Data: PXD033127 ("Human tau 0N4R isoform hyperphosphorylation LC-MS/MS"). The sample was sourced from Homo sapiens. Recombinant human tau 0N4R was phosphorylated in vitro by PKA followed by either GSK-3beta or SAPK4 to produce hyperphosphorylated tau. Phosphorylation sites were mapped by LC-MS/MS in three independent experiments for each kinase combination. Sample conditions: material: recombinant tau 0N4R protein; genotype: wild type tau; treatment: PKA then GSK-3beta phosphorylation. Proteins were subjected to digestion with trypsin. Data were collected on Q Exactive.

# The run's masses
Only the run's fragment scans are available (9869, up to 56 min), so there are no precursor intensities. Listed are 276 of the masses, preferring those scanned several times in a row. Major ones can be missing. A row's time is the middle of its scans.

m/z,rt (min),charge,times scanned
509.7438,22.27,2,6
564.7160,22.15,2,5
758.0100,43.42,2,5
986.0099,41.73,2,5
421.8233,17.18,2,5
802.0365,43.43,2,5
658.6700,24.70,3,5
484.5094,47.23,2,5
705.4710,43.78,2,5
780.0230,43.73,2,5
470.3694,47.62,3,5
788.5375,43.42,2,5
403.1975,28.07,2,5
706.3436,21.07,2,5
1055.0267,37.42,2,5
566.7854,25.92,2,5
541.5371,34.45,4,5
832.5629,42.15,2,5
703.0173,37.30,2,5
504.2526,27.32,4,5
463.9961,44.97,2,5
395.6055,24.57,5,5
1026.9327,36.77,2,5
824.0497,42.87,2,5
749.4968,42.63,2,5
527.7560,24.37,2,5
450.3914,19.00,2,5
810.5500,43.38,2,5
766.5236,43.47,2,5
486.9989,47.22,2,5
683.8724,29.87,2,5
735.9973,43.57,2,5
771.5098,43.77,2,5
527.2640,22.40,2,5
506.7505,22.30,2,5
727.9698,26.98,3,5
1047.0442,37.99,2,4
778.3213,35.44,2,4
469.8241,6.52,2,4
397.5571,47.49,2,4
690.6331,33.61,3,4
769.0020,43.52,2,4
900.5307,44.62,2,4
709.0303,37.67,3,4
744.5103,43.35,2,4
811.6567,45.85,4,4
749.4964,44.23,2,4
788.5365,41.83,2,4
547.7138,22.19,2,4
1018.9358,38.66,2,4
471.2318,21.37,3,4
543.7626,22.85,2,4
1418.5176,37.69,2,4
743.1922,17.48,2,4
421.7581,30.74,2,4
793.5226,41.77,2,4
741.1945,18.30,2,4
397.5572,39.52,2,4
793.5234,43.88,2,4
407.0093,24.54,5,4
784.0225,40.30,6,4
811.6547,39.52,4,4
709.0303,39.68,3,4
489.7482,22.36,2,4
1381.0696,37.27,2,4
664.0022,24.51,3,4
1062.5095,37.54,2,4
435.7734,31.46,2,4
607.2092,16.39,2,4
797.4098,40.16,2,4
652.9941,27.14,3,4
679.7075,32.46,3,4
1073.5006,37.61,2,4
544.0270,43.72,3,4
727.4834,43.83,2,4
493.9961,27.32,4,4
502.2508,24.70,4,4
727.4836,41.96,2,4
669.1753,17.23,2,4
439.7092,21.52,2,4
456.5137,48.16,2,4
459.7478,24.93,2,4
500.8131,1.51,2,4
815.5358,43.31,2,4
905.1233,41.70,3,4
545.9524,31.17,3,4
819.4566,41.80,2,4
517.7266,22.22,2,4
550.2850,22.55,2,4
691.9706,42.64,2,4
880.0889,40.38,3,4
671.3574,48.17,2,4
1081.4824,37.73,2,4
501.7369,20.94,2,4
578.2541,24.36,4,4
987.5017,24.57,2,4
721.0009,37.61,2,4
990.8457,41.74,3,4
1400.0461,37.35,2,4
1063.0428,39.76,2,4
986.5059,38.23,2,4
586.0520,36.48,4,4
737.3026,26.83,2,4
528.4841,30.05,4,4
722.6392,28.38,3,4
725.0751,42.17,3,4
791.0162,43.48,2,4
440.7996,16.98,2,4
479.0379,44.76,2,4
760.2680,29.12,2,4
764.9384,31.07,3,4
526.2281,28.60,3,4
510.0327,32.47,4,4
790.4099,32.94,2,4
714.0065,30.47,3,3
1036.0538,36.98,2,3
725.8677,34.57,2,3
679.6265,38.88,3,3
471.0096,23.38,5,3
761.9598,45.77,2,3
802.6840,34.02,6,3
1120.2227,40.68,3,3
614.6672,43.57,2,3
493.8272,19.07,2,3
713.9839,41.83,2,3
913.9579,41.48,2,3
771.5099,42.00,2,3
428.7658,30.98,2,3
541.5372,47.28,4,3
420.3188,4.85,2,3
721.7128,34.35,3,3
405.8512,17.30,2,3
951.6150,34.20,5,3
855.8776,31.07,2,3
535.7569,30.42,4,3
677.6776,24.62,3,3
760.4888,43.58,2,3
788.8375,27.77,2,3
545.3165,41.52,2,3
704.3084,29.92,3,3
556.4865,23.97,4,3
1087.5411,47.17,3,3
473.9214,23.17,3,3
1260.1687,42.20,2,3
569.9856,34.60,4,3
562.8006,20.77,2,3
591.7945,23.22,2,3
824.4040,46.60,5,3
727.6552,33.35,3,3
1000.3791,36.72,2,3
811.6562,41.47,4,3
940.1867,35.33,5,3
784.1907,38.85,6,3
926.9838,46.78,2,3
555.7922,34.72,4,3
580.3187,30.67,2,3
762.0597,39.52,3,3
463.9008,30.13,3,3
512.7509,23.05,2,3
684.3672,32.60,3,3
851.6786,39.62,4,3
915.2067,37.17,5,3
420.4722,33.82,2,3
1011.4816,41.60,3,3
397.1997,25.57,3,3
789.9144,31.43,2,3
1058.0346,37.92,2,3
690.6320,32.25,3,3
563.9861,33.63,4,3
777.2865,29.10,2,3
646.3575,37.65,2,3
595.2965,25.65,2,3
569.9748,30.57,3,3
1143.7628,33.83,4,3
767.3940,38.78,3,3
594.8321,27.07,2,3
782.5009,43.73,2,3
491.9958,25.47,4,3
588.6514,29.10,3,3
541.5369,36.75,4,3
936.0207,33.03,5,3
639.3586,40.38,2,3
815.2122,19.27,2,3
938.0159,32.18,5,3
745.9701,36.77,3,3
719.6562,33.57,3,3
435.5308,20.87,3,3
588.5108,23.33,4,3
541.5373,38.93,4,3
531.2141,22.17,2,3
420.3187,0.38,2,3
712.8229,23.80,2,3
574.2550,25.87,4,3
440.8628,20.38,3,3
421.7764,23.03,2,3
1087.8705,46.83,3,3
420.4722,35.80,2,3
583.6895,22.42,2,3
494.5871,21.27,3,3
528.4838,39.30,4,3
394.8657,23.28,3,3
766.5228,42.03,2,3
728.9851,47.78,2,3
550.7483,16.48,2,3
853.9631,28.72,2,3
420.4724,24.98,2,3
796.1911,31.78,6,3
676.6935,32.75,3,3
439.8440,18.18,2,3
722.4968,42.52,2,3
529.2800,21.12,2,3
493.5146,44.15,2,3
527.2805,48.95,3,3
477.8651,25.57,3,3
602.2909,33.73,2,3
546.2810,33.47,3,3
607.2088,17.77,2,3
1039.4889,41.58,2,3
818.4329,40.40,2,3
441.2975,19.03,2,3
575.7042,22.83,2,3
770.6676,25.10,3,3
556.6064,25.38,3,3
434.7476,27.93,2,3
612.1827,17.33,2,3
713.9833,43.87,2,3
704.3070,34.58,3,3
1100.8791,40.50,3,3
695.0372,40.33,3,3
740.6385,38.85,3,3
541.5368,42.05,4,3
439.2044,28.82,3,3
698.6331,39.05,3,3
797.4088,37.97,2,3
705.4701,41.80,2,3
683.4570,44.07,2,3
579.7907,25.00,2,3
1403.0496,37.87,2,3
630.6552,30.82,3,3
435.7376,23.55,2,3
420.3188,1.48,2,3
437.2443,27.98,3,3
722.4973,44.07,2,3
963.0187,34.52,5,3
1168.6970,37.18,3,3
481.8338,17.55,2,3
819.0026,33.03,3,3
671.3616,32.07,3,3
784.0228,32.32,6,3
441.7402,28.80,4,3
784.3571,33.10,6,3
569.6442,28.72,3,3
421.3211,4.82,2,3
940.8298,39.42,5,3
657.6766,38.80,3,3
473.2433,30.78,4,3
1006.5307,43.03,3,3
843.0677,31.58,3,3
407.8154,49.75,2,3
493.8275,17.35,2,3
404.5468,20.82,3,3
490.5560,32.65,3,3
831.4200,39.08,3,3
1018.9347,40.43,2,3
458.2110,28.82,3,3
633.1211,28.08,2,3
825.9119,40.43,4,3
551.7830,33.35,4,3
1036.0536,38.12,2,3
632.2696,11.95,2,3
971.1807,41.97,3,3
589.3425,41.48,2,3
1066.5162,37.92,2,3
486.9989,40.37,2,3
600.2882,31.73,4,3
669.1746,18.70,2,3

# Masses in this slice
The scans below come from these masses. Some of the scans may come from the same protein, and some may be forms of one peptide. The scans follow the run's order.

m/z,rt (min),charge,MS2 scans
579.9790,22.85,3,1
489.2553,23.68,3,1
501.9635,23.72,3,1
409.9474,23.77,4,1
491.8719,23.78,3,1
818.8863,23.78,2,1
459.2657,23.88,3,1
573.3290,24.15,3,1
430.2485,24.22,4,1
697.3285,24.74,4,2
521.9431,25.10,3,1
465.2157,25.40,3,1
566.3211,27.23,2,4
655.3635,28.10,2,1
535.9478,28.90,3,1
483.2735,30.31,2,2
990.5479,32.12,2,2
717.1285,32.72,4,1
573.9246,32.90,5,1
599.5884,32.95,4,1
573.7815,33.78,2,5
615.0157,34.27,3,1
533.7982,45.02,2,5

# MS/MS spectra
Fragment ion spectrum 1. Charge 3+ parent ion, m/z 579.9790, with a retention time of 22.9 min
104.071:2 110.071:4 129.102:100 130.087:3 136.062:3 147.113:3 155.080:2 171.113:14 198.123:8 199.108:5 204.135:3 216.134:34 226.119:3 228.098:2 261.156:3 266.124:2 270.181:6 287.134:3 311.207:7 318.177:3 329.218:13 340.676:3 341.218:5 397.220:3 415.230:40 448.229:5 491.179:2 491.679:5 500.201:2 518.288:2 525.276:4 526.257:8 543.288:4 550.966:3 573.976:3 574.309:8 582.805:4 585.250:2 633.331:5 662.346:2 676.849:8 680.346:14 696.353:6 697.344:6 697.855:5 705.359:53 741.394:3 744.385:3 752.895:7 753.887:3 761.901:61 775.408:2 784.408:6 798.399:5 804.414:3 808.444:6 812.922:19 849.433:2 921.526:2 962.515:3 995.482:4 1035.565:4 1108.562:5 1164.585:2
Proposed sequence: SKIGSTENLKHQPGGGK
Estimated confidence: 0.99
Lower-ranked matches: none in contention
From: Microtubule-associated protein tau (MAPT, P10636)
Ion assignments:
110.071: imm H
129.102: y1-H2O
130.087: y1-NH3
147.113: y1
155.080: int PG
171.113: int IG
198.123: b2-H2O
199.108: b2-NH3
204.135: y2
216.134: b2
226.119: int QP
261.156: y3
266.124: int HQ
311.207: b3-H2O
318.177: y4
329.218: b3
340.676: y7^2
415.230: y5
518.288: y10^2
526.257: y6-NH3
543.288: y6
550.966: y16^3
573.976: p-H2O^3
582.805: y11^2
633.331: y12^2
676.849: y13^2
680.346: y7
696.353: y14-H2O^2
705.359: y14^2
752.895: y15-H2O^2
761.901: y15^2
808.444: y8
921.526: y9
1035.565: y10

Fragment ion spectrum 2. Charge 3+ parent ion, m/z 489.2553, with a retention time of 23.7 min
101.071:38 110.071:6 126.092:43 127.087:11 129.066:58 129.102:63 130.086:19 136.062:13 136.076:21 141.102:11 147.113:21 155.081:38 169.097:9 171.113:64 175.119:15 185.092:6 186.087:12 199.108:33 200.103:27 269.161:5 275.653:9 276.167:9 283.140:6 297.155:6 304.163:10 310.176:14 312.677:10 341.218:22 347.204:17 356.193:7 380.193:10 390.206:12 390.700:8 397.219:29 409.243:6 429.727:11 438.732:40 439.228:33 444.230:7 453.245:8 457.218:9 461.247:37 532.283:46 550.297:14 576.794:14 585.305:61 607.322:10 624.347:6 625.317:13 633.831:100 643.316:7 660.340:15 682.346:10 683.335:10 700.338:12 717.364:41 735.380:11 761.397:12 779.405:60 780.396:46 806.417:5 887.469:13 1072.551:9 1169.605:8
Proposed sequence: GAAPPGQK[Acetyl]GQANATR
Estimated confidence: 0.90
Lower-ranked matches: none in contention
From: Microtubule-associated protein tau (MAPT, P10636)
Ion assignments:
101.071: a2
126.092: imm K(ac)-NH3
127.087: int PG-CO
129.066: b2
141.102: int AP-CO
155.081: int PG
169.097: int AP
175.119: y1
186.087: int GQ
200.103: b3
269.161: a4
276.167: y2
283.140: int PGQ
297.155: b4
347.204: y3
356.193: int GQK[Acetyl]
380.193: int PPGQ
453.245: int PGQK[Acetyl]
461.247: y4
532.283: y5
550.297: int PPGQK[Acetyl]
576.794: y11-NH3^2
585.305: y11^2
607.322: int PPGQK[Acetyl]G
625.317: y12-NH3^2
633.831: y12^2
643.316: y6-NH3
660.340: y6
700.338: y7-NH3
717.364: y7
806.417: b9
887.469: y8
1072.551: y10
1169.605: y11

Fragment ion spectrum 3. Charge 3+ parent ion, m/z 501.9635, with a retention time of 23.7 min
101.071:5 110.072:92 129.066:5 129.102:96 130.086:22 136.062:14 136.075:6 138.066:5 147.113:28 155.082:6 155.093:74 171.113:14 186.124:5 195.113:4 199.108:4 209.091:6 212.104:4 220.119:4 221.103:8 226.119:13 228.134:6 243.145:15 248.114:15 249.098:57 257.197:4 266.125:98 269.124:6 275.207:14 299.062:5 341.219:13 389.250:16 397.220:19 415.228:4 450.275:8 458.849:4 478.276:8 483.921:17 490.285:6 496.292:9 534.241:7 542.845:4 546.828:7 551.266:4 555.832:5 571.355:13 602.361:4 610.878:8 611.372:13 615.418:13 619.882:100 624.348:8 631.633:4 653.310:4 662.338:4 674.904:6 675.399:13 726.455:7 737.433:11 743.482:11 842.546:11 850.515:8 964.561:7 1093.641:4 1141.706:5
Proposed sequence: HQPGGGKVQIINKK
Estimated confidence: 0.99
Lower-ranked matches: none in contention
From: Microtubule-associated protein tau (MAPT, P10636)
Ion assignments:
101.071: imm Q
110.072: imm H
129.102: y1-H2O
130.086: y1-NH3
147.113: y1
155.082: int PG
186.124: int GK
212.104: int PGG
226.119: int QP
228.134: int VQ
243.145: int NK
248.114: b2-H2O
249.098: b2-NH3
257.197: y2-H2O
266.125: b2
269.124: int PGGG
275.207: y2
341.219: int VQI
389.250: y3
397.220: int PGGGK
496.292: p-NH3^3
534.241: b6
542.845: y10^2
571.355: y11^2
611.372: y12-NH3^2
615.418: y5
619.882: y12^2
662.338: b7
675.399: y13-NH3^2
726.455: y6-NH3
743.482: y6
842.546: y7
1141.706: y11

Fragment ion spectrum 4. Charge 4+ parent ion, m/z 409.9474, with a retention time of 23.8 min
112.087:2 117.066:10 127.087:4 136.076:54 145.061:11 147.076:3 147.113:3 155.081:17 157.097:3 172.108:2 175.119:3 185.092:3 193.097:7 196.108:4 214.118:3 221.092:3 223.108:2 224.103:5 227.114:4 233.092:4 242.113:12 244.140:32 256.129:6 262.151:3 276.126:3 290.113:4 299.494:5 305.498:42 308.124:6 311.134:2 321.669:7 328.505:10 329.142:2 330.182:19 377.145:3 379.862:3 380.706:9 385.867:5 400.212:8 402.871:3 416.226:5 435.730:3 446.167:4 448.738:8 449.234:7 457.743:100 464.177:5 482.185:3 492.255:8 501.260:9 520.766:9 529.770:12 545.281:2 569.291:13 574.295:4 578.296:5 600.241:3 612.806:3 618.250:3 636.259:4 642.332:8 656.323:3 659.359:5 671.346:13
Proposed sequence: SGYSSPGSPGTPGSRSR
Estimated confidence: 0.99
Lower-ranked matches: none in contention
From: Microtubule-associated protein tau (MAPT, P10636)
Ion assignments:
112.087: imm R-NH3
117.066: a2
127.087: int PG-CO
136.076: imm Y
145.061: b2
155.081: int PG
157.097: int SP-CO
175.119: y1
185.092: int SP
193.097: int GY-CO
221.092: int GY
224.103: int SPG-H2O
242.113: int SPG
244.140: y2-H2O
256.129: int PGT
262.151: y2
290.113: b3-H2O
305.498: y9^3
308.124: b3
321.669: y6-NH3^2
329.142: int SSPG
330.182: y6^2
377.145: b4-H2O
380.706: y7^2
385.867: y12^3
400.212: y8-H2O^2
448.738: y9-H2O^2
449.234: y9-NH3^2
457.743: y9^2
464.177: b5-H2O
482.185: b5
492.255: y10-H2O^2
501.260: y10^2
520.766: y11-H2O^2
529.770: y11^2
545.281: y5-NH3
569.291: y12-H2O^2
578.296: y12^2
612.806: y13-H2O^2
618.250: b7-H2O
636.259: b7
642.332: y6-NH3
656.323: y14-H2O^2
659.359: y6

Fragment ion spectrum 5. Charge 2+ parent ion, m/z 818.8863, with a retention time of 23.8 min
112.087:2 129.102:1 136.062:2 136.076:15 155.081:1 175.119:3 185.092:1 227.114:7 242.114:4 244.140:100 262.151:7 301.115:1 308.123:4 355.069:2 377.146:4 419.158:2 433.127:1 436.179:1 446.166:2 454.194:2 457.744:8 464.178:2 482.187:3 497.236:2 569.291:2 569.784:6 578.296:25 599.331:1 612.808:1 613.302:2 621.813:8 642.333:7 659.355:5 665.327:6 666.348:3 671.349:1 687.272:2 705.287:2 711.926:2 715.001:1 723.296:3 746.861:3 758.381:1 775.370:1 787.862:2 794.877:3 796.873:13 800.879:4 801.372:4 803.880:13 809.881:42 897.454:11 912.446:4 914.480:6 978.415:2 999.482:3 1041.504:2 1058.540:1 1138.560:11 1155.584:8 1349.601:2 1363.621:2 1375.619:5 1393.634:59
Same neutral mass as scan 4, at another charge and at about the same time. The peaks in common include scan 4's b3, b5, y1, y2, y6, y9^2 and y12^2.
Proposed sequence: SGYSSPGSPGTPGSRSR
Estimated confidence: 0.99
Lower-ranked matches: none in contention
From: Microtubule-associated protein tau (MAPT, P10636)
Ion assignments:
112.087: imm R-NH3
136.076: imm Y
155.081: int PG
175.119: y1
185.092: int SP
242.114: int SPG
244.140: y2-H2O
262.151: y2
308.123: b3
377.146: b4-H2O
454.194: a5
457.744: y9^2
464.178: b5-H2O
482.187: b5
497.236: int PGSPGT
569.291: y12-H2O^2
569.784: y12-NH3^2
578.296: y12^2
612.808: y13-H2O^2
613.302: y13-NH3^2
621.813: y13^2
642.333: y6-NH3
659.355: y6
665.327: y14^2
705.287: b8-H2O
723.296: b8
746.861: y15^2
775.370: y16^2
809.881: p-H2O^2
897.454: y9-NH3
914.480: y9
978.415: b11
1041.504: y11-NH3
1058.540: y11
1138.560: y12-NH3
1155.584: y12
1375.619: b15

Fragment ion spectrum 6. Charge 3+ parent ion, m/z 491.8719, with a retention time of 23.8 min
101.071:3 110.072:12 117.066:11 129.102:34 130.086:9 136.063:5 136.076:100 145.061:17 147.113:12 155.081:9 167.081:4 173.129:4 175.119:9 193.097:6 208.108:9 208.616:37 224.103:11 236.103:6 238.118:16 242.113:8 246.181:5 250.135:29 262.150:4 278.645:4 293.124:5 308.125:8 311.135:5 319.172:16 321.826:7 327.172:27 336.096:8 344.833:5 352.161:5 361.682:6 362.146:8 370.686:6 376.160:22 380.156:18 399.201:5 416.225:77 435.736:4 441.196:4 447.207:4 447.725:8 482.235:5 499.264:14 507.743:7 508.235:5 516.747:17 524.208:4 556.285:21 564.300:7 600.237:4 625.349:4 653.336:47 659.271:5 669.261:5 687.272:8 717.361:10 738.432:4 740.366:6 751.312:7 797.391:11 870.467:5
Relative to scan 5, this peptide measures about 163.16 Da lighter. Recurring here: scan 5's b3, y1 and y2. Shifted by that mass, divided by the ion's charge: that scan's y9 to 751.312 (y7 here), y9^2 to 376.160 (y7^2 here).
Proposed sequence: SGYSSPGSPGT[Phospho]PGSR
Estimated confidence: 0.99
Lower-ranked matches: none in contention
From: Microtubule-associated protein tau (MAPT, P10636)
Ion assignments:
117.066: a2
136.076: imm Y
145.061: b2
155.081: int PG
175.119: y1
208.616: y4^2
224.103: int SPG-H2O
242.113: int SPG
250.135: y5-H3PO4^2
262.150: y2
278.645: y6-H3PO4^2
308.125: b3
319.172: y3
327.172: y7-H3PO4^2
336.096: int PGT[Phospho]
370.686: y8-H3PO4^2
376.160: y7^2
399.201: y4-NH3
416.225: y4
447.725: y10-H3PO4^2
499.264: y5-H3PO4
556.285: y6-H3PO4
653.336: y7-H3PO4
740.366: y8-H3PO4
751.312: y7
797.391: y9-H3PO4

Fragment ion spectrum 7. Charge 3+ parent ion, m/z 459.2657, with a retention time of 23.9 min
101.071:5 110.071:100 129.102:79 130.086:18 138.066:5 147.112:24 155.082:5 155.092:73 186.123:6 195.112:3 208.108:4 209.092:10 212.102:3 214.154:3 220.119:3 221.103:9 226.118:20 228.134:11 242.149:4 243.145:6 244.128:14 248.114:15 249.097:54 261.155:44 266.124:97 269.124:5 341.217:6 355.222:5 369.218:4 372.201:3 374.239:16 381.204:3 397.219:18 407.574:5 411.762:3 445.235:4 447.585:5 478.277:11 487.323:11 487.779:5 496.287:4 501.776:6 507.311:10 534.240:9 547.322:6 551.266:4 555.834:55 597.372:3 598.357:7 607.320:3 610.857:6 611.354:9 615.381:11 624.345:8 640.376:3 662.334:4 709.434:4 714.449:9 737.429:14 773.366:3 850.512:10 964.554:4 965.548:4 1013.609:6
Against scan 3, this peptide measures about 128.09 Da lighter. The peaks in common include that scan's b2, b6, b7 and y1. Moved by the same mass: scan 3's y3 to 261.155 (y2 here), y5 to 487.323 (y4 here), y6 to 615.381 (y5 here), y7 to 714.449 (y6 here), y11 to 1013.609 (y10 here).
Proposed sequence: HQPGGGKVQIINK
Estimated confidence: 0.99
Lower-ranked matches: none in contention
From: Microtubule-associated protein tau (MAPT, P10636)
Ion assignments:
101.071: imm Q
110.071: imm H
129.102: y1-H2O
130.086: y1-NH3
147.112: y1
155.082: int PG
186.123: int GK
212.102: int PGG
214.154: int QI-CO
226.118: int QP
228.134: int VQ
242.149: int QI
243.145: y2-H2O
244.128: y2-NH3
248.114: b2-H2O
249.097: b2-NH3
261.155: y2
266.124: b2
269.124: int PGGG
341.217: int VQI
372.201: b8-H2O^2
374.239: y3
381.204: b8^2
397.219: int PGGGK
445.235: b9^2
487.323: y4
496.287: int PGGGKV
501.776: b10^2
507.311: y10^2
534.240: b6
547.322: y11-NH3^2
555.834: y11^2
598.357: y5-NH3
611.354: y12-NH3^2
615.381: y5
662.334: b7
714.449: y6
1013.609: y10

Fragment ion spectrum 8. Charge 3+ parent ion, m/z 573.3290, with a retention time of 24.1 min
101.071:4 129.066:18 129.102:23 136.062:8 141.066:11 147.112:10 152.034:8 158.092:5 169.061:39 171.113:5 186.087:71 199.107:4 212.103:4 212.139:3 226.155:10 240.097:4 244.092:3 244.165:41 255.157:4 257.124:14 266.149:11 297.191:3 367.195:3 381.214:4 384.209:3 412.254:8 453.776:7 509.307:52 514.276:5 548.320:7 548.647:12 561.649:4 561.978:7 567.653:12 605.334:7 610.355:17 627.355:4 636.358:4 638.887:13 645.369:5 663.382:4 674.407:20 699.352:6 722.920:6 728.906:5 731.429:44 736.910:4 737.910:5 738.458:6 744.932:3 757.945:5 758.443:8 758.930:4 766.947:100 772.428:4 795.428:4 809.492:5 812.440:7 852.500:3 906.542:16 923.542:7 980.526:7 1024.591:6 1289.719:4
Proposed sequence: GQANATRIPAKTPPAPK
Estimated confidence: 0.99
Lower-ranked matches: none in contention
From: Microtubule-associated protein tau (MAPT, P10636)
Ion assignments:
101.071: imm Q
129.102: y1-H2O
147.112: y1
158.092: a2
169.061: b2-NH3
171.113: int TP-CO
186.087: b2
199.107: int TP
226.155: y2-H2O
240.097: b3-NH3
244.165: y2
255.157: y5^2
257.124: b3
266.149: int PPA
297.191: y3-H2O
367.195: int TPPA
412.254: y4
453.776: y9^2
509.307: y5
567.653: p-NH3^3
605.334: b12^2
610.355: y6
638.887: y12^2
674.407: y13^2
699.352: b7
722.920: y14-NH3^2
728.906: b15-H2O^2
731.429: y14^2
737.910: b15^2
757.945: y15-H2O^2
758.443: y15-H2O^2 iso1
766.947: y15^2
809.492: y8
812.440: b8
906.542: y9
980.526: b10

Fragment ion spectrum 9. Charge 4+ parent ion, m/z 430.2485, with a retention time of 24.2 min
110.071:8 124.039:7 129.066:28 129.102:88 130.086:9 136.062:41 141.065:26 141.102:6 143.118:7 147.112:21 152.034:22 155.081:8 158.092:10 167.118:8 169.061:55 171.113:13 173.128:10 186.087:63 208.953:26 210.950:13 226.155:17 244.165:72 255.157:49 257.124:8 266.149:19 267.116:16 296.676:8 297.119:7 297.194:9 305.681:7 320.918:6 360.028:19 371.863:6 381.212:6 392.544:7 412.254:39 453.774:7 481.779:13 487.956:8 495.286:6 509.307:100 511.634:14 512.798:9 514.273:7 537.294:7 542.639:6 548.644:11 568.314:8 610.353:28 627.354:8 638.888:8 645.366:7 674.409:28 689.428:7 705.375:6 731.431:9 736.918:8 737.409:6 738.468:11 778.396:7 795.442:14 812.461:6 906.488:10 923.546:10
The same neutral mass as scan 8, at another charge and at about the same time. Shared peaks include that scan's y4, y5, y5^2, y6, y9^2, y12^2, y13^2 and y14^2.
Proposed sequence: GQANATRIPAKTPPAPK
Estimated confidence: 0.99
Lower-ranked matches: none in contention
From: Microtubule-associated protein tau (MAPT, P10636)
Ion assignments:
129.102: y1-H2O
130.086: y1-NH3
147.112: y1
158.092: a2
169.061: b2-NH3
186.087: b2
226.155: y2-H2O
244.165: y2
255.157: y5^2
257.124: b3
266.149: int PPA
296.676: y6-H2O^2
297.194: y3-H2O
305.681: y6^2
412.254: y4
453.774: y9^2
487.956: y14^3
509.307: y5
511.634: y15^3
610.353: y6
638.888: y12^2
674.409: y13^2
731.431: y14^2

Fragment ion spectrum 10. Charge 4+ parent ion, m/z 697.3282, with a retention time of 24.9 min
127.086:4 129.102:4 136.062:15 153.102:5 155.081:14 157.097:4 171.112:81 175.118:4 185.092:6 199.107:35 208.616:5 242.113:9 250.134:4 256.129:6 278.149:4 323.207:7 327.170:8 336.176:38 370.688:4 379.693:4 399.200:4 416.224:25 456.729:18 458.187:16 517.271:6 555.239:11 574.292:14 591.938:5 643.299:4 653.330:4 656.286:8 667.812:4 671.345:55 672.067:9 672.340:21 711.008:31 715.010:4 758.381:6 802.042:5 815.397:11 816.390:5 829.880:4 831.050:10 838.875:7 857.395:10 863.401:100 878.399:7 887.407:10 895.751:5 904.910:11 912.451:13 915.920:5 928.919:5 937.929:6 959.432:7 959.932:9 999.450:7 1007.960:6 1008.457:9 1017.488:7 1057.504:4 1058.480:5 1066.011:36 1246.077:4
Compared with scan 6, this peptide measures about 1312.69 Da heavier. Shared peaks include that scan's y1, y4 and y4^2.
Proposed sequence: TPPSSGEPPKSGDRSGYSSPGSPGTPGSR
Estimated confidence: 0.99
Lower-ranked matches: none in contention
From: Microtubule-associated protein tau (MAPT, P10636)
Ion assignments:
127.086: int PG-CO
155.081: int PG
157.097: int PS-CO
171.112: a2
175.118: y1
185.092: int PS
199.107: b2
208.616: y4^2
242.113: int SPG
250.134: y5-H2O^2
256.129: int PGT
278.149: b3-H2O
323.207: int PPK
327.170: y7-H2O^2
336.176: y7^2
370.688: y8-H2O^2
379.693: y8^2
399.200: y4-NH3
416.224: y4
456.729: y10^2
458.187: int PSSGE
517.271: y5
555.239: int PPSSGE
574.292: y6
653.330: y7-H2O
656.286: b7
671.345: y7
672.067: y28^4
711.008: y22^3
758.381: y8
802.042: y25^3
815.397: y9
831.050: y26^3
863.401: y27^3
895.751: y28^3
904.910: y19^2
912.451: y10
928.919: b19-H2O^2
937.929: b19^2
1017.488: y21^2
1057.504: y22-NH3^2
1058.480: b22^2
1066.011: y22^2
1246.077: y26^2

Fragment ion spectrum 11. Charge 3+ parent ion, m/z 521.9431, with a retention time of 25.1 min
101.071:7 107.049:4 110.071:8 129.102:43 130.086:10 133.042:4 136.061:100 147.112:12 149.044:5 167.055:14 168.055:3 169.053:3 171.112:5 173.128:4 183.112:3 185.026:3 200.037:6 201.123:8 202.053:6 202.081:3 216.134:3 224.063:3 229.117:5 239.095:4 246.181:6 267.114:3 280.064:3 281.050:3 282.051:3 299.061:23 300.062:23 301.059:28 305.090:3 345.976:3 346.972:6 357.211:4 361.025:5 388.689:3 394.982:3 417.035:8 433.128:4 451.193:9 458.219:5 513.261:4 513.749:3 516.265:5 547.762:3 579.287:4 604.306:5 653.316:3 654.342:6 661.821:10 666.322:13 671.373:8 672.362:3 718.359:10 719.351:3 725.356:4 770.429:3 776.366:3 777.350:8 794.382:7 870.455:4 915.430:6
Proposed sequence: KLDLSNVQSKC[Carbamidomethyl]GSK
Estimated confidence: 0.99
Lower-ranked matches: none in contention
From: Microtubule-associated protein tau (MAPT, P10636)
Ion assignments:
101.071: imm Q
129.102: y1-H2O
130.086: y1-NH3
133.042: imm C(cam)
147.112: y1
216.134: y2-H2O
305.090: int C[Carbamidomethyl]GS
357.211: b3
388.689: y7-H2O^2
451.193: y4
516.265: p-NH3^3
547.762: y10^2
579.287: y5
604.306: y11^2
653.316: y12-NH3^2
654.342: b6-NH3
661.821: y12^2
666.322: y6
671.373: b6
718.359: y13^2
770.429: b7
776.366: y7-H2O
777.350: y7-NH3
794.382: y7

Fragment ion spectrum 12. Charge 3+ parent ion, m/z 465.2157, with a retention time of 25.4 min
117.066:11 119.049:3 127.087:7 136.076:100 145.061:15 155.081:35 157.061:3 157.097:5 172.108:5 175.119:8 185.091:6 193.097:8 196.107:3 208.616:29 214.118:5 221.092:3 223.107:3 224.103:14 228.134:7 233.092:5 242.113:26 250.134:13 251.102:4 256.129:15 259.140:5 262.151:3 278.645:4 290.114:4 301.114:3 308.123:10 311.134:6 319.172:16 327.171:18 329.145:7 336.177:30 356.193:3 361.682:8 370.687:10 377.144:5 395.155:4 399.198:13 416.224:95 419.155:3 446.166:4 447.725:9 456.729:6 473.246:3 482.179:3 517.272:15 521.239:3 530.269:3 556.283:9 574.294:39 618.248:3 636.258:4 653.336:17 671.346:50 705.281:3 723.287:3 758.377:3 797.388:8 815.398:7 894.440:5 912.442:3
Against scan 6, the neutral mass is about 79.97 Da lighter. Shared peaks include that scan's b2, b3, y1, y2, y3, y4 and y4^2. Moved by the same mass, divided by the ion's charge: scan 6's y7 to 671.346, y7^2 to 336.177.
Proposed sequence: SGYSSPGSPGTPGSR
Estimated confidence: 0.99
Lower-ranked matches: none in contention
From: Microtubule-associated protein tau (MAPT, P10636)
Ion assignments:
117.066: a2
127.087: int PG-CO
136.076: imm Y
145.061: b2
155.081: int PG
157.097: int SP-CO
175.119: y1
185.091: int SP
193.097: int GY-CO
208.616: y4^2
221.092: int GY
223.107: int YS-CO
224.103: int SPG-H2O
233.092: int YS-H2O
242.113: int SPG
250.134: y5-H2O^2
251.102: int YS
256.129: int PGT
259.140: y5^2
262.151: y2
278.645: y6-H2O^2
290.114: b3-H2O
308.123: b3
319.172: y3
327.171: y7-H2O^2
329.145: int SSPG
336.177: y7^2
370.687: y8-H2O^2
377.144: b4-H2O
395.155: b4
399.198: y4-NH3
416.224: y4
447.725: y10-H2O^2
456.729: y10^2
517.272: y5
556.283: y6-H2O
574.294: y6
618.248: b7-H2O
636.258: b7
653.336: y7-H2O
671.346: y7
705.281: b8-H2O
723.287: b8
758.377: y8
797.388: y9-H2O
815.398: y9
894.440: y10-H2O

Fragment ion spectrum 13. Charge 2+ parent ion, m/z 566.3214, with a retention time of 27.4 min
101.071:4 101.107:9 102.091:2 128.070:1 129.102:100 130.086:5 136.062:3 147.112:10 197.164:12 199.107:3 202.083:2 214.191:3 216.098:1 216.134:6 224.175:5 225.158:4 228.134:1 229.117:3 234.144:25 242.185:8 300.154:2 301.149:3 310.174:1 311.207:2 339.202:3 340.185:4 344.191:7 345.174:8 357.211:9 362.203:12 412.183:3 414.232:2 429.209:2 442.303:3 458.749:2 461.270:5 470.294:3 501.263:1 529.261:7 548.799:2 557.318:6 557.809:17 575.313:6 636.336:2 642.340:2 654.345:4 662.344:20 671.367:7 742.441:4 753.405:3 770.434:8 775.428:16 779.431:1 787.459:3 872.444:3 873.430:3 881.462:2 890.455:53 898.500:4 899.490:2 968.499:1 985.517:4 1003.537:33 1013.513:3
Compared with scan 11, this peptide measures about 432.18 Da lighter. The peaks in common include scan 11's b3, b6, b7 and y1. Moved by the same mass: scan 11's y6 to 234.144 (y2 here), y7 to 362.203 (y3 here).
Proposed sequence: KLDLSNVQSK
Estimated confidence: 0.99
Lower-ranked matches: none in contention
From: Microtubule-associated protein tau (MAPT, P10636)
Ion assignments:
101.071: imm Q
101.107: a1
129.102: y1-H2O
130.086: y1-NH3
147.112: y1
202.083: int SN
214.191: a2
216.098: int QS
216.134: y2-H2O
224.175: b2-H2O
225.158: b2-NH3
228.134: int VQ
229.117: int LD
234.144: y2
242.185: b2
301.149: int SNV
339.202: b3-H2O
340.185: b3-NH3
344.191: y3-H2O
345.174: y3-NH3
357.211: b3
362.203: y3
414.232: int LSNV
429.209: int SNVQ
442.303: a4
461.270: y4
470.294: b4
557.318: p-H2O^2
557.809: p-NH3^2
575.313: y5
654.345: b6-NH3
662.344: y6
671.367: b6
742.441: a7
753.405: b7-NH3
770.434: b7
775.428: y7
872.444: y8-H2O
873.430: y8-NH3
881.462: b8-NH3
890.455: y8
898.500: b8
968.499: b9-NH3
1003.537: y9

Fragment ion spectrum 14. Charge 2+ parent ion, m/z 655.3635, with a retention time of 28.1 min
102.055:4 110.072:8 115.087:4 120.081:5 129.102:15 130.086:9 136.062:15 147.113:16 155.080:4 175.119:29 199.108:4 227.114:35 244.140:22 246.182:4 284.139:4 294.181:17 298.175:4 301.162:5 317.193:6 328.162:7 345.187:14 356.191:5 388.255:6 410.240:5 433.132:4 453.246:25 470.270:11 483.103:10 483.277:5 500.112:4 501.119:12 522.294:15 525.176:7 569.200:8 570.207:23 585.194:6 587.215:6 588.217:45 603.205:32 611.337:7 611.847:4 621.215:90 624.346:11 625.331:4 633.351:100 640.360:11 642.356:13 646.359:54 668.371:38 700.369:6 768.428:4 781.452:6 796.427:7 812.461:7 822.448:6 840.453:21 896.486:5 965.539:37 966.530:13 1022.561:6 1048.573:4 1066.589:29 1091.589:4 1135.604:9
Proposed sequence: SRTPSLPTPPTR
Estimated confidence: 0.99
Lower-ranked matches: none in contention
From: Microtubule-associated protein tau (MAPT, P10636)
Ion assignments:
175.119: y1
199.108: int TP
227.114: b2-NH3
244.140: b2
298.175: int PSL
317.193: a3
328.162: b3-NH3
345.187: b3
356.191: y3-NH3
453.246: y4-NH3
470.270: y4
483.277: y9^2
611.847: y11^2
624.346: b6-H2O
625.331: b6-NH3
642.356: b6
646.359: p-H2O^2
668.371: y6
781.452: y7
812.461: a8
822.448: b8-H2O
840.453: b8
965.539: y9
1048.573: y10-H2O
1066.589: y10
1135.604: b11

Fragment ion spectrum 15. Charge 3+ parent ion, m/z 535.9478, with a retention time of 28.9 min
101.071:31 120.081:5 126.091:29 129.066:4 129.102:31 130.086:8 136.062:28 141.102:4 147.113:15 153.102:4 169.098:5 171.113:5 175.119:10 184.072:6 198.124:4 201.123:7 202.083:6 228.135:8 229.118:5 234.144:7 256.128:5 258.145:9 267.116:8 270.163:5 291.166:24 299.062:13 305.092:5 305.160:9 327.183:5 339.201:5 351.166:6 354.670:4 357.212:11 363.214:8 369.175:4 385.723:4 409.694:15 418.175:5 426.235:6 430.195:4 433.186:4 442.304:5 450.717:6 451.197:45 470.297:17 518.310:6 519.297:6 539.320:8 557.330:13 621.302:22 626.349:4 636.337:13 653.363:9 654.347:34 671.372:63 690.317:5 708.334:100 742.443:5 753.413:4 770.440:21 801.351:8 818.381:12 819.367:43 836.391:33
Against scan 11, this peptide measures about 42.01 Da heavier. The peaks in common include that scan's b3, b6, b7, y1 and y4. Shifted by that mass: that scan's y5 to 621.302, y6 to 708.334, y7 to 836.391.
Proposed sequence: KLDLSNVQSK[Acetyl]C[Carbamidomethyl]GSK
Estimated confidence: 0.90
Lower-ranked matches: none in contention
From: Microtubule-associated protein tau (MAPT, P10636)
Ion assignments:
101.071: imm Q
126.091: imm K(ac)-NH3
129.102: y1-H2O
130.086: y1-NH3
147.113: y1
184.072: int SN-H2O
201.123: int LS
202.083: int SN
228.135: int VQ
229.118: int LD
234.144: y2
258.145: int SK[Acetyl]
270.163: b5-H2O^2
291.166: y3
305.092: int C[Carbamidomethyl]GS
327.183: b6-H2O^2
339.201: b3-H2O
354.670: y6^2
357.212: b3
385.723: b7^2
409.694: y7-H2O^2
418.175: int SK[Acetyl]C[Carbamidomethyl]
430.195: int DLSN
433.186: y4-H2O
442.304: a4
451.197: y4
470.297: b4
539.320: b5-H2O
557.330: b5
621.302: y5
653.363: b6-H2O
654.347: b6-NH3
671.372: b6
690.317: y6-H2O
708.334: y6
742.443: a7
753.413: b7-NH3
770.440: b7
818.381: y7-H2O
819.367: y7-NH3
836.391: y7

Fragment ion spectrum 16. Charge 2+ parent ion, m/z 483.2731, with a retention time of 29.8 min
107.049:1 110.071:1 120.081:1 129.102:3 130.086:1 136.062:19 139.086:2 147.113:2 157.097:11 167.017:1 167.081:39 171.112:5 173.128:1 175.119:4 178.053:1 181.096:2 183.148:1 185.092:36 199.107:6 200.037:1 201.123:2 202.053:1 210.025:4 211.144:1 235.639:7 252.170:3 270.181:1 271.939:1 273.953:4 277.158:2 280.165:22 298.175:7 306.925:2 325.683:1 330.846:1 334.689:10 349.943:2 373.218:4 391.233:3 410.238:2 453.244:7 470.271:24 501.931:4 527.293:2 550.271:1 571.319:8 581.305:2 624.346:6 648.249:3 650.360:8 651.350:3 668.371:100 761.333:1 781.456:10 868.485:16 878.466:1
Compared with scan 14, the neutral mass is about 344.18 Da lighter. The peaks in common include that scan's y1, y4, y6 and y7. Moved by the same mass: that scan's b6 to 298.175 (b3 here).
Proposed sequence: PSLPTPPTR
Estimated confidence: 0.99
Lower-ranked matches: none in contention
From: Microtubule-associated protein tau (MAPT, P10636)
Ion assignments:
157.097: a2
167.081: b2-H2O
171.112: int PT-CO
173.128: int SL-CO
175.119: y1
181.096: int PT-H2O
183.148: int LP-CO
185.092: b2
199.107: int PT
201.123: int SL
211.144: int LP
235.639: y4^2
270.181: a3
277.158: y5-H2O^2
280.165: b3-H2O
298.175: b3
325.683: y6-H2O^2
334.689: y6^2
373.218: y3
391.233: y7^2
453.244: y4-NH3
470.271: y4
571.319: y5
650.360: y6-H2O
651.350: y6-NH3
668.371: y6
781.456: y7
868.485: y8

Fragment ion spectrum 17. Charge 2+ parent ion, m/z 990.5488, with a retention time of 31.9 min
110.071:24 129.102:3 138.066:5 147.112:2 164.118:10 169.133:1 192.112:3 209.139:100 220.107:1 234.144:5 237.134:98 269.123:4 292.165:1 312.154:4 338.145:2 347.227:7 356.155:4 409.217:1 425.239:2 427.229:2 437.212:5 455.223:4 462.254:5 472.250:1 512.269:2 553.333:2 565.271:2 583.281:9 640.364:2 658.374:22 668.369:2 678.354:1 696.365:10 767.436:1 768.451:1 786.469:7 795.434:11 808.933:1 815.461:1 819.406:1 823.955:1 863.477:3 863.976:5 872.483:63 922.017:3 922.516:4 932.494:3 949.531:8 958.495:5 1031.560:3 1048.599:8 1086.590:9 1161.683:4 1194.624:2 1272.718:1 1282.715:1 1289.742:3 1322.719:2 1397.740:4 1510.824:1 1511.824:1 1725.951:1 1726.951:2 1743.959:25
Proposed sequence: HVPGGGSVQIVYKPVDLSK
Estimated confidence: 0.99
Lower-ranked matches: none in contention
From: Microtubule-associated protein tau (MAPT, P10636)
Ion assignments:
110.071: imm H
129.102: y1-H2O
147.112: y1
209.139: a2
234.144: y2
237.134: b2
269.123: int PGGG
292.165: int YK
312.154: int PVD
347.227: y3
356.155: int PGGGS
425.239: int PVDL
455.223: int PGGGSV
462.254: y4
512.269: int PVDLS
640.364: y6-H2O
658.374: y6
786.469: y7
819.406: b9
823.955: y16^2
863.477: y17-H2O^2
863.976: y17-NH3^2
872.483: y17^2
922.017: y18^2
922.516: y18^2 iso1
932.494: b10
949.531: y8
1031.560: b11
1048.599: y9
1161.683: y10
1194.624: b12
1272.718: y11-NH3
1289.742: y11
1322.719: b13
1725.951: y17-H2O
1726.951: y17-H2O iso1
1743.959: y17

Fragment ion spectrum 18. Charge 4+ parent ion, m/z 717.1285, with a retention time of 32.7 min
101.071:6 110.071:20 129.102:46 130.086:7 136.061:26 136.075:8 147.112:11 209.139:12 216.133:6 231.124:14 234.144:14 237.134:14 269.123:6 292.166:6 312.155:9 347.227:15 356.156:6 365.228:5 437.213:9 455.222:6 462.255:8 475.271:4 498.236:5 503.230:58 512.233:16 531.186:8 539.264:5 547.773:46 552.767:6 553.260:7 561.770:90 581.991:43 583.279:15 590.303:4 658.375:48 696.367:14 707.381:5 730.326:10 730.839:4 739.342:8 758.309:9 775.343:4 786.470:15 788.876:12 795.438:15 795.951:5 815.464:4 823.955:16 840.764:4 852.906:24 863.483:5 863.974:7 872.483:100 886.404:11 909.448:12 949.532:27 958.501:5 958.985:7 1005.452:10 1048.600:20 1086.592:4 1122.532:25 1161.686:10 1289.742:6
Compared with scan 17, this peptide measures about 885.40 Da heavier. Recurring here: scan 17's y6, y7, y8, y9, y10, y11, y16^2 and y17^2. Shifted by that mass: scan 17's b2 to 1122.532 (b10 here).
Proposed sequence: C[Pyro-carbamidomethyl]GSKDNIKHVPGGGSVQIVYKPVDLSK
Estimated confidence: 0.70
Lower-ranked matches: none in contention
From: Microtubule-associated protein tau (MAPT, P10636), if the peptide is right
Ion assignments:
101.071: imm Q
110.071: imm H
129.102: y1-H2O
130.086: y1-NH3
136.075: imm Y
147.112: y1
209.139: int HV-CO
216.133: y2-H2O
234.144: y2
237.134: int HV
269.123: int PGGG
292.166: int YK
312.155: int PVD
347.227: y3
356.156: int PGGGS
365.228: int KHV
455.222: int PGGGSV
462.255: y4
475.271: y8^2
503.230: b9-H2O^2
512.233: b9^2
531.186: b5
552.767: b10-H2O^2
553.260: b10-NH3^2
561.770: b10^2
581.991: y17^3
658.375: y6
739.342: b15^2
758.309: b7
786.470: y7
788.876: b16^2
823.955: y16^2
852.906: b17^2
863.483: y17-H2O^2
863.974: y17-NH3^2
872.483: y17^2
886.404: b8
909.448: b18^2
949.532: y8
958.985: b19^2
1005.452: b9-H2O
1048.600: y9
1122.532: b10
1161.686: y10
1289.742: y11

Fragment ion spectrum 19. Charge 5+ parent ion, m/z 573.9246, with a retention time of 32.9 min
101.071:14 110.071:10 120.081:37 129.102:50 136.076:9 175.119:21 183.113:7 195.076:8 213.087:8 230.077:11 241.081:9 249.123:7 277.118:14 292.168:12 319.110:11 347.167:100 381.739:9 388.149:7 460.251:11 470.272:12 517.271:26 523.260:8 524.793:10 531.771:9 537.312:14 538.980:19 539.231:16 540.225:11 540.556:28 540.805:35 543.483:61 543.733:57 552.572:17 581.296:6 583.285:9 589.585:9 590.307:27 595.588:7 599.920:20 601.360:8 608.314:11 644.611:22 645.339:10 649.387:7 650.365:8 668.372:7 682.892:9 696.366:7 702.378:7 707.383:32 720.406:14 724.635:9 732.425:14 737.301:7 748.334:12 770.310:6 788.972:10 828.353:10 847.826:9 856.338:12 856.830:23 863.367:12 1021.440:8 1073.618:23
Proposed sequence: DNIKHVPGGGSVQIVYKPVDLSKVTSK
Estimated confidence: 0.90
Lower-ranked matches: none in contention
From: Microtubule-associated protein tau (MAPT, P10636)
Ion assignments:
101.071: imm Q
110.071: imm H
129.102: y1-H2O
136.076: imm Y
230.077: b2
381.739: y7^2
523.260: b11-NH3^2
531.771: b11^2
537.312: y10^2
590.307: b5-H2O
601.360: y11^2
608.314: b5
645.339: b13^2
649.387: y6
682.892: y12^2
707.383: b6
720.406: y21^3
732.425: y13^2
788.972: y14^2
1073.618: y10

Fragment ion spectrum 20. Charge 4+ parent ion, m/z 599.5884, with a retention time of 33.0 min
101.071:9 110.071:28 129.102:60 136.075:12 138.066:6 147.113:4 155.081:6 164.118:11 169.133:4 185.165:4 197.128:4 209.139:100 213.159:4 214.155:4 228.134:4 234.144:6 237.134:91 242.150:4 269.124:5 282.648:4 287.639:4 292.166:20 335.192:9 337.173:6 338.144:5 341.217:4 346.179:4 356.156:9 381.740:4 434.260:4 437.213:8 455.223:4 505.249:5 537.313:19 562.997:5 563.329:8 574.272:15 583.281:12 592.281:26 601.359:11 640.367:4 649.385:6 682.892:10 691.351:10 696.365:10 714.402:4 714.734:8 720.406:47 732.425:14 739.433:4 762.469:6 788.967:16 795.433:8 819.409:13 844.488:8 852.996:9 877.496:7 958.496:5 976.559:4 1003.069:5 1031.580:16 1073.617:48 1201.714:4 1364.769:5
Compared with scan 17, this peptide measures about 415.24 Da heavier. Shared peaks include scan 17's b2, b9, y1 and y2. Moved by the same mass: scan 17's y3 to 762.469 (y7 here), y4 to 877.496 (y8 here), y6 to 1073.617 (y10 here), y7 to 1201.714 (y11 here), y8 to 1364.769 (y12 here).
Proposed sequence: HVPGGGSVQIVYKPVDLSKVTSK
Estimated confidence: 0.99
Lower-ranked matches: none in contention
From: Microtubule-associated protein tau (MAPT, P10636)
Ion assignments:
101.071: imm Q
110.071: imm H
129.102: y1-H2O
136.075: imm Y
147.113: y1
155.081: int PG
169.133: int VP-CO
185.165: int IV-CO
197.128: int VP
209.139: a2
213.159: int IV
214.155: int QI-CO
228.134: int VQ
234.144: y2
237.134: b2
242.150: int QI
269.124: int PGGG
287.639: b7-H2O^2
292.166: int YK
335.192: y3
337.173: b8-H2O^2
341.217: int VQI
346.179: b8^2
356.156: int PGGGS
381.740: y7^2
434.260: y4
455.223: int PGGGSV
505.249: b6
537.313: y10^2
574.272: b7-H2O
592.281: b7
601.359: y11^2
640.367: int PVDLSK
649.385: y6
682.892: y12^2
691.351: b8
720.406: y21^3
732.425: y13^2
762.469: y7
788.967: y14^2
819.409: b9
844.488: y15-NH3^2
852.996: y15^2
877.496: y8
976.559: y9
1003.069: y19^2
1073.617: y10
1201.714: y11
1364.769: y12

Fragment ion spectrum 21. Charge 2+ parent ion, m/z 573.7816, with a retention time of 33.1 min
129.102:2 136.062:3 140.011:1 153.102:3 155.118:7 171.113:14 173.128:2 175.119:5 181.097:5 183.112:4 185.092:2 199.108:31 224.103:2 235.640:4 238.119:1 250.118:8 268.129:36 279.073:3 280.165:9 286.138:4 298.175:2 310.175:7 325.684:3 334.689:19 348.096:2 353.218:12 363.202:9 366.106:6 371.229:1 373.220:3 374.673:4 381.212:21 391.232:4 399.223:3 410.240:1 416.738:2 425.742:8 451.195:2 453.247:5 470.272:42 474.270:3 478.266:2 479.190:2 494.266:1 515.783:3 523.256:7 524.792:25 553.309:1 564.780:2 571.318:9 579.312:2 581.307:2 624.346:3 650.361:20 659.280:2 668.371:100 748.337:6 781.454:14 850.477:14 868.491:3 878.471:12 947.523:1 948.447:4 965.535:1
Compared with scan 14, this peptide measures about 163.16 Da lighter. The peaks in common include scan 14's y1, y4, y6 and y7. Shifted by that mass: scan 14's b6 to 479.190 (b4 here).
Proposed sequence: TPS[Phospho]LPTPPTR
Estimated confidence: 0.98
Lower-ranked matches: none in contention
From: Microtubule-associated protein tau (MAPT, P10636)
Ion assignments:
171.113: a2
175.119: y1
181.097: b2-H2O
199.108: b2
268.129: b3-H3PO4
325.684: y6-H2O^2
334.689: y6^2
348.096: b3-H2O
366.106: b3
373.220: y3
381.212: b4-H3PO4
391.232: y7^2
425.742: y8-H3PO4^2
451.195: a4
453.247: y4-NH3
470.272: y4
474.270: y9-H3PO4^2
478.266: b5-H3PO4
479.190: b4
523.256: y9^2
524.792: p-H3PO4^2
553.309: y5-H2O
564.780: p-H2O^2
571.318: y5
579.312: b6-H3PO4
650.361: y6-H2O
659.280: b6-H2O
668.371: y6
781.454: y7
850.477: y8-H3PO4
947.523: y9-H3PO4
948.447: y8

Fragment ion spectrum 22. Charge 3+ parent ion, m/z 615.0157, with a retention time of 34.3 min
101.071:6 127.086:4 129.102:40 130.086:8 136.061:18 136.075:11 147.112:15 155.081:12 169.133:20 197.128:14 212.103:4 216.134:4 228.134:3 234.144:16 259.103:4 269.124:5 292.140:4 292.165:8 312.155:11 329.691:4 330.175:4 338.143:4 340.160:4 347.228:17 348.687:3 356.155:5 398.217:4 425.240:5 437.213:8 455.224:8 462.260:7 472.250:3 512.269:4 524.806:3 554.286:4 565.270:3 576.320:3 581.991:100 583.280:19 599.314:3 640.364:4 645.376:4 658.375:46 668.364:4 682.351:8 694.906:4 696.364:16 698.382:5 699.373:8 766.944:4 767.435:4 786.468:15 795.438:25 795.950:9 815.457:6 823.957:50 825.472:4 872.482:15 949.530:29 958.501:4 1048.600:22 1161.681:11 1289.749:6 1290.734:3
Relative to scan 17, this peptide measures about 137.06 Da lighter. The peaks in common include that scan's y6, y7, y8, y9, y10, y11, y16^2 and y17^2. Shifted by that mass: scan 17's b9 to 682.351 (b8 here), b10 to 795.438 (b9 here).
Proposed sequence: VPGGGSVQIVYKPVDLSK
Estimated confidence: 0.99
Lower-ranked matches: none in contention
From: Microtubule-associated protein tau (MAPT, P10636)
Ion assignments:
101.071: imm Q
127.086: int PG-CO
129.102: y1-H2O
130.086: y1-NH3
136.075: imm Y
147.112: y1
155.081: int PG
169.133: a2
197.128: b2
212.103: int PGG
216.134: y2-H2O
228.134: int VQ
234.144: y2
259.103: int GGGS
269.124: int PGGG
292.165: int YK
312.155: int PVD
329.691: y6^2
347.228: y3
356.155: int PGGGS
425.240: int PVDL
437.213: b6-H2O
455.224: b6
512.269: int PVDLS
524.806: y9^2
554.286: b7
581.991: y17^3
640.364: y6-H2O
645.376: y11^2
658.375: y6
682.351: b8
694.906: y12^2
767.435: a9
786.468: y7
795.438: b9
823.957: y16^2
872.482: y17^2
949.530: y8
1048.600: y9
1161.681: y10
1289.749: y11

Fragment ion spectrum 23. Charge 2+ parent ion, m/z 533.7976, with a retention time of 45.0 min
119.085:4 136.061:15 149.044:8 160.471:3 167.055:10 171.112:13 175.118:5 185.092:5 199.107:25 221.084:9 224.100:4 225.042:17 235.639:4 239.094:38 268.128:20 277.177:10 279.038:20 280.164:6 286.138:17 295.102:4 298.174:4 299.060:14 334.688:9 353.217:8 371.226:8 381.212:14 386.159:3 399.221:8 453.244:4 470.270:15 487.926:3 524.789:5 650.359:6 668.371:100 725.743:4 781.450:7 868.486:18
Against scan 21, the neutral mass is about 79.97 Da lighter. Recurring here: scan 21's b2, y1, y4, y6, y6^2 and y7. Moved by the same mass: scan 21's b3 to 286.138, b4 to 399.221, y8 to 868.486.
Proposed sequence: TPSLPTPPTR
Estimated confidence: 0.99
Lower-ranked matches: none in contention
From: Microtubule-associated protein tau (MAPT, P10636)
Ion assignments:
171.112: a2
175.118: y1
185.092: int PS
199.107: b2
268.128: b3-H2O
280.164: int PSL-H2O
286.138: b3
298.174: int PSL
334.688: y6^2
371.226: a4
381.212: b4-H2O
399.221: b4
453.244: y4-NH3
470.270: y4
524.789: p-H2O^2
650.359: y6-H2O
668.371: y6
781.450: y7
868.486: y8

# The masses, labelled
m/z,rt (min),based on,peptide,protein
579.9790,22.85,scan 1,SKIGSTENLKHQPGGGK,MAPT
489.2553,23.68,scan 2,GAAPPGQK[Acetyl]GQANATR,MAPT
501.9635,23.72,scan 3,HQPGGGKVQIINKK,MAPT
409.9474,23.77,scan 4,SGYSSPGSPGTPGSRSR,MAPT
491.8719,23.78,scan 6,SGYSSPGSPGT[Phospho]PGSR,MAPT
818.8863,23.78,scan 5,SGYSSPGSPGTPGSRSR,MAPT
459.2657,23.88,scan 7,HQPGGGKVQIINK,MAPT
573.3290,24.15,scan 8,GQANATRIPAKTPPAPK,MAPT
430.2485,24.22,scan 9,GQANATRIPAKTPPAPK,MAPT
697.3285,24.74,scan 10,TPPSSGEPPKSGDRSGYSSPGSPGTPGSR,MAPT
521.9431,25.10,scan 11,KLDLSNVQSKC[Carbamidomethyl]GSK,MAPT
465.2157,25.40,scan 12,SGYSSPGSPGTPGSR,MAPT
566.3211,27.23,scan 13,KLDLSNVQSK,MAPT
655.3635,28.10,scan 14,SRTPSLPTPPTR,MAPT
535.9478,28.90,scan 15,KLDLSNVQSK[Acetyl]C[Carbamidomethyl]GSK,MAPT
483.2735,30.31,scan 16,PSLPTPPTR,MAPT
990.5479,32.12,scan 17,HVPGGGSVQIVYKPVDLSK,MAPT
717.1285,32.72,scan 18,C[Pyro-carbamidomethyl]GSKDNIKHVPGGGSVQIVYKPVDLSK (uncertain),"MAPT, if the peptide is right"
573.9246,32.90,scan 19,DNIKHVPGGGSVQIVYKPVDLSKVTSK,MAPT
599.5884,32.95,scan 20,HVPGGGSVQIVYKPVDLSKVTSK,MAPT
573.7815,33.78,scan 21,TPS[Phospho]LPTPPTR,MAPT
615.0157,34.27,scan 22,VPGGGSVQIVYKPVDLSK,MAPT
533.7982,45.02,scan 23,TPSLPTPPTR,MAPT

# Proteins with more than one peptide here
- Scans 1, 2, 3, 4, 5, 6, 7, 8, 9, 10, 11, 12, 13, 14, 15, 16, 17, 19, 20, 21, 22 and 23: 17 peptides of Microtubule-associated protein tau (MAPT, P10636). These scans cover residues 473-538 and 575-638 of its 758 residues. Scan 18 may belong here too.